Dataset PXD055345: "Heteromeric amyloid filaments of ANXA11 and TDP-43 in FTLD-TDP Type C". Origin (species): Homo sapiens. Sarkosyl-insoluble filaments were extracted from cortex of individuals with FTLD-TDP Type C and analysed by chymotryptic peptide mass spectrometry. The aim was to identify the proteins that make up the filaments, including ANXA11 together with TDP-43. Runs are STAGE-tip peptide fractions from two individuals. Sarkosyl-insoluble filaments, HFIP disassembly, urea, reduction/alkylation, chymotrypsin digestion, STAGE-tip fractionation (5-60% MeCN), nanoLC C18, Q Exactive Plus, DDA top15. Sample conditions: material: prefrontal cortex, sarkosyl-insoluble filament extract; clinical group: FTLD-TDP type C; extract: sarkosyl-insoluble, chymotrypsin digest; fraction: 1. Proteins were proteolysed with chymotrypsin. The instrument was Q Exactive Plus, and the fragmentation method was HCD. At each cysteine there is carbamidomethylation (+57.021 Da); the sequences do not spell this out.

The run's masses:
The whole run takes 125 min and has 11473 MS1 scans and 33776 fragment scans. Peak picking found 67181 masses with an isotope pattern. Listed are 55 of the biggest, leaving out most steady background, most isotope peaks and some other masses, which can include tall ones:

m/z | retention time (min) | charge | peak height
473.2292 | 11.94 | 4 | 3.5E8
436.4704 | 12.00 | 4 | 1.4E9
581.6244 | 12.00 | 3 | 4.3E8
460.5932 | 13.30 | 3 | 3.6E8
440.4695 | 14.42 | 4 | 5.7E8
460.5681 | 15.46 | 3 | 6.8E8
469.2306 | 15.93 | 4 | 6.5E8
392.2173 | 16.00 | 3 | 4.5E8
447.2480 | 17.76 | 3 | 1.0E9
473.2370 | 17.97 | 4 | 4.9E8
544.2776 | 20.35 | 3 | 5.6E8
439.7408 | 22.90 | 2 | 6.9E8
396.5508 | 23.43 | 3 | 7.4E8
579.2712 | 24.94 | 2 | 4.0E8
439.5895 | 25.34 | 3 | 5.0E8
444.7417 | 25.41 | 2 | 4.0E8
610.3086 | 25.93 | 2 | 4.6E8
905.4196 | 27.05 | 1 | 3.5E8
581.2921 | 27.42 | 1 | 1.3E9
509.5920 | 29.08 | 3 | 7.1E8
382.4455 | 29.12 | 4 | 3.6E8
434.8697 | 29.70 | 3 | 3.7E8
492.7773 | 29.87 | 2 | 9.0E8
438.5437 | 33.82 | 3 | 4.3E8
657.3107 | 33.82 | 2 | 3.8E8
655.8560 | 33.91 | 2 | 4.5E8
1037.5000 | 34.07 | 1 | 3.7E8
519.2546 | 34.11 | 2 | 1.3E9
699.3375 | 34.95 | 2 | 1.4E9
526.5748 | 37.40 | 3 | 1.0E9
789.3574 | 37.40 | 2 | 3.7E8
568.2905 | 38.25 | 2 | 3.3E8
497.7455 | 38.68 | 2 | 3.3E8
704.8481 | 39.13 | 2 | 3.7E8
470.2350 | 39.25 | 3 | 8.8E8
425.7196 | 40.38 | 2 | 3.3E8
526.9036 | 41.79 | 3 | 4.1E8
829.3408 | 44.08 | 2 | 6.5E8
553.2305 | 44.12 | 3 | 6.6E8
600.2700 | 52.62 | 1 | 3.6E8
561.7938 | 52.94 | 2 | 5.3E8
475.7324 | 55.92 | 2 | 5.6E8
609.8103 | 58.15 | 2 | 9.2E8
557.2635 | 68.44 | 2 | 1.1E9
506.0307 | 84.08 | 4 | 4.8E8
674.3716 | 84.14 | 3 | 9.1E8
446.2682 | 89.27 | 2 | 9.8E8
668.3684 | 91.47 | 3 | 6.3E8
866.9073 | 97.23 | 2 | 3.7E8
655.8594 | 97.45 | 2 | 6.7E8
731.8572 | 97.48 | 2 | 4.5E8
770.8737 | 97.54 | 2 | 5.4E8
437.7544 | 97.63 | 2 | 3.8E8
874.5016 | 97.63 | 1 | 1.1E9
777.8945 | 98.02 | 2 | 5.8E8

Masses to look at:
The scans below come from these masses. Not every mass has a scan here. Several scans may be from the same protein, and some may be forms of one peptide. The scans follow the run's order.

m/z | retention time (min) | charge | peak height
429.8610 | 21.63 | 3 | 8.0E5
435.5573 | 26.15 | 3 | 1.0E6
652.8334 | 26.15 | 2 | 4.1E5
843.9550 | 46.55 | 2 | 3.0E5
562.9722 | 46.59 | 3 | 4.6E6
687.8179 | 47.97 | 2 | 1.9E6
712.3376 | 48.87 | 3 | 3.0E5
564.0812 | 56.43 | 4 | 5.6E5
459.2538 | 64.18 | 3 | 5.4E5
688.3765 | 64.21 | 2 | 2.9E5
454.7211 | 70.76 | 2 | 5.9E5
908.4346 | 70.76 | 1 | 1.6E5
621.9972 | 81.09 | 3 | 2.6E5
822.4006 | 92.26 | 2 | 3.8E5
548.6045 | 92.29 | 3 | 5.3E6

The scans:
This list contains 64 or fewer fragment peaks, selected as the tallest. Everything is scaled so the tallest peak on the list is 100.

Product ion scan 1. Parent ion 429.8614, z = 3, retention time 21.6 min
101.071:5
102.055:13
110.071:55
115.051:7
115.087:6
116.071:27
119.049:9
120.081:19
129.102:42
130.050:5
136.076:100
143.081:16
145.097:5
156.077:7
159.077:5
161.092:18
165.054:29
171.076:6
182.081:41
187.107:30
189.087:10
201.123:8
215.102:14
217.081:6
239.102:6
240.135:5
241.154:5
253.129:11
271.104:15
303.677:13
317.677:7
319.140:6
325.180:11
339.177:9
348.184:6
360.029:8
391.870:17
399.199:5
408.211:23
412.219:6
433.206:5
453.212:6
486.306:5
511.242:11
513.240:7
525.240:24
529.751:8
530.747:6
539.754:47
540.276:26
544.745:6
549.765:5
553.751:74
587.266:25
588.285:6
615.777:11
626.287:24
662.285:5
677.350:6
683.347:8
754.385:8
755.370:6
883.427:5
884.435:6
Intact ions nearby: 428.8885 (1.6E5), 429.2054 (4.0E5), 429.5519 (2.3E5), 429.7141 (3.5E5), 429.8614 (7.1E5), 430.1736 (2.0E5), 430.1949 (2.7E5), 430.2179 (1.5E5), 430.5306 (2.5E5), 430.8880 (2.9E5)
Rank 1: GGN(+0.98)RFESRSGGY
Conf.: fairly confident
Not ruled out: none found
Annotated peaks: 102.06 is immonium E; 115.05 is b2; 120.08 is immonium F; 136.08 is immonium Y; 182.08 is y1; 239.10 is y2; 453.21 is b8(2+); 525.24 is b10(2+); 529.75 is y9(2+); 544.75 is b11-H2O(2+); 553.75 is b11(2+); 587.27 is y10(2+); 615.78 is y11(2+); 626.29 is y6; 662.29 is b6

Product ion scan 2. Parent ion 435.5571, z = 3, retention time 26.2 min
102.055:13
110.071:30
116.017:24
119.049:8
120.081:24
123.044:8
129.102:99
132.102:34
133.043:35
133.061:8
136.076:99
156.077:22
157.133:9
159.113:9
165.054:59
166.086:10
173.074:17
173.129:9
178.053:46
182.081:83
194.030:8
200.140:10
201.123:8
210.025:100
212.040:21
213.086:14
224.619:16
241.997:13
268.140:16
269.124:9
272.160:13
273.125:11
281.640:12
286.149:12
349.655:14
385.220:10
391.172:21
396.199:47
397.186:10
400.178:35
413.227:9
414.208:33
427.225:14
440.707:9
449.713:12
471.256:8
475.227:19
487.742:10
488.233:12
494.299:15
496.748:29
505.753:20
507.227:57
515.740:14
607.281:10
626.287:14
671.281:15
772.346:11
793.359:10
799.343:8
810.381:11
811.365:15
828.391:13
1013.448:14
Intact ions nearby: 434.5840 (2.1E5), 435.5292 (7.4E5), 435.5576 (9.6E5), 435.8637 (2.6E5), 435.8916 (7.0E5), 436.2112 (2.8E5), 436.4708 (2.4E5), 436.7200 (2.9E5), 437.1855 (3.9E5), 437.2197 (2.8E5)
Rank 1: ERQPDNAKALY
Conf.: confident
Not ruled out: none found
Annotated peaks: 102.06 is a1; 136.08 is immonium Y; 182.08 is y1; 268.14 is b2-H2O; 269.12 is b2-NH3; 286.15 is b2; 385.22 is internal-NAKA; 396.20 is b3-H2O; 397.19 is b3-NH3; 414.21 is b3; 494.30 is y4; 496.75 is b9-H2O(2+); 505.75 is b9(2+); 626.29 is b5; 793.36 is b7-H2O; 811.37 is b7

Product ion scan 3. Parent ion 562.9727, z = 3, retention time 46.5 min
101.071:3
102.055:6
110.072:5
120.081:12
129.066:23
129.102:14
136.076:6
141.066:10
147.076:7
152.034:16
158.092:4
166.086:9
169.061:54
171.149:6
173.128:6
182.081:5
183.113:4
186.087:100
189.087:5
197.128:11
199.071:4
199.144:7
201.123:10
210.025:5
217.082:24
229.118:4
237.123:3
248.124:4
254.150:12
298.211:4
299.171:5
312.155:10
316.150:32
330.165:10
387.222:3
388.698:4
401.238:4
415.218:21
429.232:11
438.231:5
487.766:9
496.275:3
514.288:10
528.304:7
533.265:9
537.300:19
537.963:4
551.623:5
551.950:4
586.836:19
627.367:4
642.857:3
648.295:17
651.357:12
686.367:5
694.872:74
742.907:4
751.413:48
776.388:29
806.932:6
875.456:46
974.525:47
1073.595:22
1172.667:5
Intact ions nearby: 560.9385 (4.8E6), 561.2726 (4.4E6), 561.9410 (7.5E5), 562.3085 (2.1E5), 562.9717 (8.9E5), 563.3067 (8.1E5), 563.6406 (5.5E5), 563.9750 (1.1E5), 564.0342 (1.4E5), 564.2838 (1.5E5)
Rank 1: GQISEVVVVKDRETQ
Conf.: confident
Not ruled out: none found
Annotated peaks: 101.07 is immonium Q; 102.06 is immonium E; 129.07 is y1-H2O; 147.08 is y1; 158.09 is a2; 169.06 is b2-NH3; 171.15 is internal-VV-CO; 173.13 is internal-IS-CO; 183.11 is internal-IS-H2O; 186.09 is b2; 189.09 is internal-SE-CO; 199.07 is internal-SE-H2O; 199.14 is internal-VV; 201.12 is internal-IS; 217.08 is internal-SE; 229.12 is internal-EV; 248.12 is y2; 298.21 is internal-VVV; 299.17 is b3; 312.16 is internal-ISE-H2O; 316.15 is internal-SEV; 330.17 is internal-ISE; 388.70 is y6(2+); 415.22 is internal-SEVV; 429.23 is internal-ISEV; 438.23 is y7(2+); 487.77 is y8(2+); 533.27 is y4; 537.30 is y9(2+); 586.84 is y10(2+); 648.30 is y5; 651.36 is y11(2+); 694.87 is y12(2+); 742.91 is y13-NH3(2+); 751.41 is y13(2+); 776.39 is y6; 806.93 is y14-NH3(2+); 875.46 is y7; 974.53 is y8; 1073.60 is y9; 1172.67 is y10

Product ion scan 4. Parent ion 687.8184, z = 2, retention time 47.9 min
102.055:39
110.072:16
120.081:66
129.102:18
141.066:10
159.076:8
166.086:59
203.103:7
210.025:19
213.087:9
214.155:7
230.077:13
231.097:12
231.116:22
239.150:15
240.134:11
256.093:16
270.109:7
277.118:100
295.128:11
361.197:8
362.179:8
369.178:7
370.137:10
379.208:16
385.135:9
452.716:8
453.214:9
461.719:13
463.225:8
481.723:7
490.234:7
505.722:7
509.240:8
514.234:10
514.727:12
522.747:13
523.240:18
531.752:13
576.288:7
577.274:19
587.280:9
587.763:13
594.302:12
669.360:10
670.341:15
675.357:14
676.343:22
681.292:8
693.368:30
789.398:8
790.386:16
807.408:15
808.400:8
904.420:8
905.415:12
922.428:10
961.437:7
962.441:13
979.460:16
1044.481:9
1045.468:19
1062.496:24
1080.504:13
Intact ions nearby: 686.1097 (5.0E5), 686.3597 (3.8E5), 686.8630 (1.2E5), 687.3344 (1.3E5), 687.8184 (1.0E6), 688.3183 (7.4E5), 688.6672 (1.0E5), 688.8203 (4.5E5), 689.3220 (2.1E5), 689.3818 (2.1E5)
Rank 1: QLHTNVNDGTEF
Conf.: confident
Not ruled out: none found
Annotated peaks: 102.06 is immonium E; 110.07 is immonium H; 120.08 is immonium F; 141.07 is internal-GT-H2O; 159.08 is internal-GT; 166.09 is y1; 203.10 is internal-TE-CO; 213.09 is internal-TE-H2O; 214.16 is a2; 230.08 is internal-ND; 231.10 is internal-TE; 277.12 is y2-H2O; 295.13 is y2; 361.20 is b3-H2O; 362.18 is b3-NH3; 379.21 is b3; 452.72 is b8-H2O(2+); 453.21 is b8-NH3(2+); 461.72 is b8(2+); 463.23 is b4-NH3; 481.72 is b9-NH3(2+); 490.23 is b9(2+); 531.75 is b10-H2O(2+); 576.29 is b5-H2O; 577.27 is b5-NH3; 594.30 is b5; 675.36 is b6-H2O; 676.34 is b6-NH3; 693.37 is b6; 789.40 is b7-H2O; 790.39 is b7-NH3; 807.41 is b7; 904.42 is b8-H2O; 905.42 is b8-NH3; 922.43 is b8; 961.44 is b9-H2O; 962.44 is b9-NH3; 979.46 is b9; 1062.50 is b10-H2O; 1080.50 is b10

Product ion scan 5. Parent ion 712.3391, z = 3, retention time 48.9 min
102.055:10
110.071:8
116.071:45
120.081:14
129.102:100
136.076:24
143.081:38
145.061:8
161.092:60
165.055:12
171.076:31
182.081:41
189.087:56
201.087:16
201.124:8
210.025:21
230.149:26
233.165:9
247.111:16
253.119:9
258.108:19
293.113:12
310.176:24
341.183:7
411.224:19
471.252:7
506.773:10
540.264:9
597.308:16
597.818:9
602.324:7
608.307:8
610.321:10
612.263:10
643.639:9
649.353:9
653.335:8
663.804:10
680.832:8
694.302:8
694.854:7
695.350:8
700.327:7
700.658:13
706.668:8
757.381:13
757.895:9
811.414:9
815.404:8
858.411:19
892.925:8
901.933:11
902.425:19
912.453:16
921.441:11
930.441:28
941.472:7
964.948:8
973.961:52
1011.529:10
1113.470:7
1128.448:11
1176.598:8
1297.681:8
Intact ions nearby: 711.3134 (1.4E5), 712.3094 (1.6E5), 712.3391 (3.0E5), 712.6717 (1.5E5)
Rank 1: STSGSSN(+0.98)TDTGKVTGTLETKY
Conf.: fairly confident
Not ruled out: none found
Annotated peaks: 102.06 is immonium E; 136.08 is immonium Y; 145.06 is internal-SG; 161.09 is a2; 171.08 is b2-H2O; 182.08 is y1; 189.09 is b2; 201.12 is internal-VT; 230.15 is internal-TK; 258.11 is b3-H2O; 310.18 is y2; 411.22 is y3; 540.26 is y4; 612.26 is b13(2+); 649.35 is y12(2+); 653.34 is y5; 706.67 is p-NH3(3+); 757.38 is y14(2+); 811.41 is y7; 858.41 is y16(2+); 892.93 is y17-H2O(2+); 901.93 is y17(2+); 912.45 is y8; 921.44 is y18-H2O(2+); 930.44 is y18(2+); 964.95 is y19-H2O(2+); 973.96 is y19(2+); 1011.53 is y9; 1297.68 is y12

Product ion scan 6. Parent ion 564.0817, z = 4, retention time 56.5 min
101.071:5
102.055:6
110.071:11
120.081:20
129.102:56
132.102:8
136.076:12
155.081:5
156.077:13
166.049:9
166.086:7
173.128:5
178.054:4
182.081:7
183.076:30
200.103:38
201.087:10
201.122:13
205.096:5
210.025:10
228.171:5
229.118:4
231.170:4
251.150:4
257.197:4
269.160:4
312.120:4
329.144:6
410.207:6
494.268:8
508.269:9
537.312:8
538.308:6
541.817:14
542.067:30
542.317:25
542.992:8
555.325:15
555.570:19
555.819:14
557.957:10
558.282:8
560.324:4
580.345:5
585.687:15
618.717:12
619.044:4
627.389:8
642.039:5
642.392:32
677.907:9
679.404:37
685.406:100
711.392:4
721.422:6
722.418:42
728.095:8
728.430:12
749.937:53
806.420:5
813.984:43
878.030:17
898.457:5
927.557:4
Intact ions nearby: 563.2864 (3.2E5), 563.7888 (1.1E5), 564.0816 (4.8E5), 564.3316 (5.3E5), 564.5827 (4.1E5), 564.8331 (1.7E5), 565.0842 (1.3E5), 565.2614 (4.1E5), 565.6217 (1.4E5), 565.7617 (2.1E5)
Rank 1: AQEAVKKGSTAVGVRGRDIVVL
Conf.: confident
Not ruled out: none found
Annotated peaks: 101.07 is immonium Q; 102.06 is immonium E; 132.10 is y1; 183.08 is b2-NH3; 200.10 is b2; 201.09 is internal-EA; 201.12 is internal-DI-CO; 228.17 is internal-VK; 229.12 is internal-DI; 231.17 is y2; 257.20 is internal-KK; 312.12 is b3-NH3; 329.14 is b3; 542.99 is y16(3+); 585.69 is y17(3+); 618.72 is y18(3+); 627.39 is y12(2+); 642.39 is y19(3+); 677.91 is y13(2+); 685.41 is y20(3+); 721.42 is y14(2+); 728.10 is y21(3+); 728.43 is y21(3+) iso1; 749.94 is y15(2+); 813.98 is y16(2+); 878.03 is y17(2+)

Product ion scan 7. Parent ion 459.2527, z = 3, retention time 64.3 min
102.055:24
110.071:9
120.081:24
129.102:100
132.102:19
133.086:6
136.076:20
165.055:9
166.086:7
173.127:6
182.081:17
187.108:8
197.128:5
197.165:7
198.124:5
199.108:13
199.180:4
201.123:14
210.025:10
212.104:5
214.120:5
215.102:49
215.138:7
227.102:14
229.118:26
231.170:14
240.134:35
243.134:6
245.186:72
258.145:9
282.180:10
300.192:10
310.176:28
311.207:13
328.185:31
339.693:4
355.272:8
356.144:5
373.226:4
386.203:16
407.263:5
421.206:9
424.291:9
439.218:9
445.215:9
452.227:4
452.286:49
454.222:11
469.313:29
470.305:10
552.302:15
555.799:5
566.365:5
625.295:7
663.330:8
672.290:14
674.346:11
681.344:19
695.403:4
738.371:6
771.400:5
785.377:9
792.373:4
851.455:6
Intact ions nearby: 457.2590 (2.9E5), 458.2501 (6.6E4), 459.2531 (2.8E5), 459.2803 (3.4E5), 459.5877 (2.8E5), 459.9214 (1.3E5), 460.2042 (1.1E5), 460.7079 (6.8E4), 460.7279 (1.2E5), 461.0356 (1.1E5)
Rank 1: KILNPEEIEKY
Conf.: confident
Not ruled out: none found
Annotated peaks: 102.06 is immonium E; 136.08 is immonium Y; 182.08 is y1; 310.18 is y2; 339.69 is b6-NH3(2+); 355.27 is b3; 356.14 is internal-PEE; 421.21 is y3-H2O; 439.22 is y3; 445.22 is y7-H2O(2+); 452.29 is b4-NH3; 454.22 is y7(2+); 469.31 is b4; 552.30 is y4; 566.37 is b5; 663.33 is y5-H2O; 681.34 is y5; 695.40 is b6; 792.37 is y6-H2O

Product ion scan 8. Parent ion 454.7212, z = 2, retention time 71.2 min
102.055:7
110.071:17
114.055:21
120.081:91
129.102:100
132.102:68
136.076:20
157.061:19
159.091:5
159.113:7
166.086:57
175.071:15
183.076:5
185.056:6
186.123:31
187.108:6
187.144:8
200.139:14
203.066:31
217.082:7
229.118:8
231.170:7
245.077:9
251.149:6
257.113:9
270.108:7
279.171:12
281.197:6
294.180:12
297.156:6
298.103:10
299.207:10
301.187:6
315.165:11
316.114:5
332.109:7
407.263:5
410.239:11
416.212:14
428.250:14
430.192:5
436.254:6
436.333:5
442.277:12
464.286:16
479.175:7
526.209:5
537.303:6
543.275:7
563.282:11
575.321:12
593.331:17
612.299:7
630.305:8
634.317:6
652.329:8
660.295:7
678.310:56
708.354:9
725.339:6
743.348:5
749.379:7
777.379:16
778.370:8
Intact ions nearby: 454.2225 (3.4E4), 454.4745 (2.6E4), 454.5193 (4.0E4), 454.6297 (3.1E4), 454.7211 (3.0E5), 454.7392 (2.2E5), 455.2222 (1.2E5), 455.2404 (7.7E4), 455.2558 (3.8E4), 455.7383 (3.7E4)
Rank 1: (+42.01)-ASDEGKLF
Conf.: confident
Not ruled out: none found
Annotated peaks: 102.06 is immonium E; 114.06 is b1; 120.08 is immonium F; 166.09 is y1; 183.08 is b2-H2O; 279.17 is y2; 297.16 is internal-EGK-H2O; 298.10 is b3-H2O; 299.21 is internal-GKL; 315.17 is internal-EGK; 316.11 is b3; 332.11 is internal-SDE; 407.26 is y3; 428.25 is internal-EGKL; 430.19 is internal-DEGK; 464.29 is y4; 575.32 is y5-H2O; 593.33 is y5; 708.35 is y6; 725.34 is b7-H2O; 743.35 is b7; 777.38 is y7-H2O; 778.37 is y7-NH3

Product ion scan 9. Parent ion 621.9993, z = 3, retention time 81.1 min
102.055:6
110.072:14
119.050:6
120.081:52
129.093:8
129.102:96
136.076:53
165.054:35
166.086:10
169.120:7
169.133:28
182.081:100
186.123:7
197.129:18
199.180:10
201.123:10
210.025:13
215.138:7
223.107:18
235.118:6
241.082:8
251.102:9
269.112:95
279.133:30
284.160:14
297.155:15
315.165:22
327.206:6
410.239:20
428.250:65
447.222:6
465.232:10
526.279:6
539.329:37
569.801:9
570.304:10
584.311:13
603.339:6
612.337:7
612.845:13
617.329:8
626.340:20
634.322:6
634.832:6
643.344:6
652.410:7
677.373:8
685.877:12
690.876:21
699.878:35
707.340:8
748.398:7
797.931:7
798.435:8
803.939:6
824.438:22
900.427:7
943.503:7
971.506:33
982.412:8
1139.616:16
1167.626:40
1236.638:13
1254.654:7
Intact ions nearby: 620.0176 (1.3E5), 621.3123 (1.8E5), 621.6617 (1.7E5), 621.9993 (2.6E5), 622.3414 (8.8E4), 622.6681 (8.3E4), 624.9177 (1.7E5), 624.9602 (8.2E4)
Rank 1: EGKIPGTNRQGIFPVSY via the M+1 peak
Conf.: confident
Not ruled out: none found
Annotated peaks: 102.06 is a1; 120.08 is immonium F; 136.08 is immonium Y; 169.13 is internal-PV-CO; 182.08 is y1; 186.12 is internal-GK; 197.13 is internal-PV; 251.10 is y2-H2O; 269.11 is y2; 284.16 is internal-PVS; 297.16 is b3-H2O; 315.17 is b3; 410.24 is b4-H2O; 428.25 is b4; 447.22 is y4-H2O; 465.23 is y4; 569.80 is b11(2+); 570.30 is b11(2+) iso1; 617.33 is b12-H2O(2+); 626.34 is b12(2+); 690.88 is b13-H2O(2+); 699.88 is b13(2+); 748.40 is b14(2+); 797.93 is b15(2+); 798.44 is b15(2+) iso1

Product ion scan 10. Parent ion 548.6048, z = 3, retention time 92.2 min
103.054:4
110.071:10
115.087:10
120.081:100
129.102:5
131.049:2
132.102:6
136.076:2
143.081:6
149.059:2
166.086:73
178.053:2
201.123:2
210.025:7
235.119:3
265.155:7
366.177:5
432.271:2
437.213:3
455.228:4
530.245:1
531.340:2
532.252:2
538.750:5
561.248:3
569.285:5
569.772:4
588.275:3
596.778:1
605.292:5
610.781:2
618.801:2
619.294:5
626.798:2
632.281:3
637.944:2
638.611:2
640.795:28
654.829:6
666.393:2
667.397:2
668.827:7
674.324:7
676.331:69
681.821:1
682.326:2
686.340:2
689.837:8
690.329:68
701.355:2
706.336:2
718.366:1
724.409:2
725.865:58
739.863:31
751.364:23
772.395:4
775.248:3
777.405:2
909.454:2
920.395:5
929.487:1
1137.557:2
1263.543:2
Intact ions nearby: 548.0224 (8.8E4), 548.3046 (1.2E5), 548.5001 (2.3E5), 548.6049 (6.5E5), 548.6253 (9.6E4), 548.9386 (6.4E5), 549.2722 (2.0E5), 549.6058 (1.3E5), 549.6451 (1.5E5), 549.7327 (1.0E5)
Rank 1: AAPRYDMDRFGVVF
Conf.: confident
Not ruled out: none found
Annotated peaks: 115.09 is a2; 120.08 is immonium F; 136.08 is immonium Y; 143.08 is b2; 166.09 is y1; 265.16 is y2; 532.25 is internal-PRYD; 538.75 is b9(2+); 632.28 is b11-NH3(2+); 640.80 is b11(2+); 674.32 is b6; 681.82 is b12-NH3(2+); 682.33 is b12-NH3(2+) iso1; 690.33 is b12(2+); 724.41 is y6; 739.86 is b13(2+); 751.36 is y12(2+); 920.40 is b8

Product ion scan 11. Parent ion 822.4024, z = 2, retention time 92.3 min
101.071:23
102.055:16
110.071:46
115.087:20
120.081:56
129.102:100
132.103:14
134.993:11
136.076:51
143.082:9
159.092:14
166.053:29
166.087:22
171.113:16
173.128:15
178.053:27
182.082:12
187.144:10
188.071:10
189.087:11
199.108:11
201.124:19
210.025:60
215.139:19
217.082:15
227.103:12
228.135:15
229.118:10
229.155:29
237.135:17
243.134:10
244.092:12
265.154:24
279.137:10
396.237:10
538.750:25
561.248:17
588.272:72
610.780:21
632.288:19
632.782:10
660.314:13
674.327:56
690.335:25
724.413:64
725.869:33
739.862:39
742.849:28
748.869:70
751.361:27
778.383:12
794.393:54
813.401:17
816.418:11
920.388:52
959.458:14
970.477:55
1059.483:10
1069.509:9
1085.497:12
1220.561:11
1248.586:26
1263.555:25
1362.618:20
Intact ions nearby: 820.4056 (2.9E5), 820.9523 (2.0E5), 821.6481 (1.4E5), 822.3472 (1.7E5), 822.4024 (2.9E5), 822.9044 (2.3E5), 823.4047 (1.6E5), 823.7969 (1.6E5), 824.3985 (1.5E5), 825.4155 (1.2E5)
The same neutral mass as scan 10, in a different charge state and at about the same time. The peaks in common include that scan's b8, b9(2+), b12(2+), b13(2+), y1, y2, y6 and y12(2+).
Rank 1: AAPRYDMDRFGVVF
Conf.: confident
Not ruled out: none found
Annotated peaks: 115.09 is a2; 120.08 is immonium F; 136.08 is immonium Y; 143.08 is b2; 166.09 is y1; 265.15 is y2; 396.24 is b4; 538.75 is b9(2+); 632.29 is b11-NH3(2+); 674.33 is b6; 690.34 is b12(2+); 724.41 is y6; 739.86 is b13(2+); 742.85 is y12-NH3(2+); 751.36 is y12(2+); 778.38 is y13-NH3(2+); 813.40 is p-H2O(2+); 920.39 is b8; 970.48 is y8; 1059.48 is b9-NH3; 1085.50 is y9; 1248.59 is y10; 1263.56 is b11-NH3; 1362.62 is b12-NH3

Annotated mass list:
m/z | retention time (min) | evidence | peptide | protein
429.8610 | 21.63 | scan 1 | GGN(+0.98)RFESRSGGY | CIRBP
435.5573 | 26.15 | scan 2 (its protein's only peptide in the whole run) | ERQPDNAKALY | TTC9C (rests on one peptide)
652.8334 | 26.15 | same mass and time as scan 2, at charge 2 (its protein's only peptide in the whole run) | ERQPDNAKALY | TTC9C (rests on one peptide)
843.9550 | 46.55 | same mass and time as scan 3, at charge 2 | GQISEVVVVKDRETQ | CIRBP
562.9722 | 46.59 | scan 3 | GQISEVVVVKDRETQ | CIRBP
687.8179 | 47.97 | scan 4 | QLHTNVNDGTEF | VDAC2 (or a close relative)
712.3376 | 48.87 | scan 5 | STSGSSN(+0.98)TDTGKVTGTLETKY | VDAC2
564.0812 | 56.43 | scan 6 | AQEAVKKGSTAVGVRGRDIVVL | PSMA7
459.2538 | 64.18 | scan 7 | KILNPEEIEKY | PSMA7
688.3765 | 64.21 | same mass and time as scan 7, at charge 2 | KILNPEEIEKY | PSMA7
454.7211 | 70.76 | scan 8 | (+42.01)-ASDEGKLF | CIRBP
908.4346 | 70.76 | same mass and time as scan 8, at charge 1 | (+42.01)-ASDEGKLF | CIRBP
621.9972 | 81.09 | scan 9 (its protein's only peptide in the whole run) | EGKIPGTNRQGIFPVSY via the M+1 peak | SORBS2 (rests on one peptide)
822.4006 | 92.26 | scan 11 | AAPRYDMDRFGVVF | NDUFS7
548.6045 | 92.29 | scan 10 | AAPRYDMDRFGVVF | NDUFS7

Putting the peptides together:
- Scans 1, 3 and 8: 3 peptides of Cold-inducible RNA-binding protein (CIRBP, Q14011). These scans cover residues 2-9, 30-44 and 124-135 of its 172 residues.
- Scans 4 and 5: 2 peptides of Non-selective voltage-gated ion channel VDAC2 (VDAC2, P45880). These scans cover residues 53-73 and 190-201 of its 294 residues. 1 of the peptides could also come from a close relative.
- Scans 6 and 7: 2 peptides of Proteasome subunit alpha type-7 (PSMA7, O14818). These scans cover residues 22-43 and 218-228 of its 248 residues.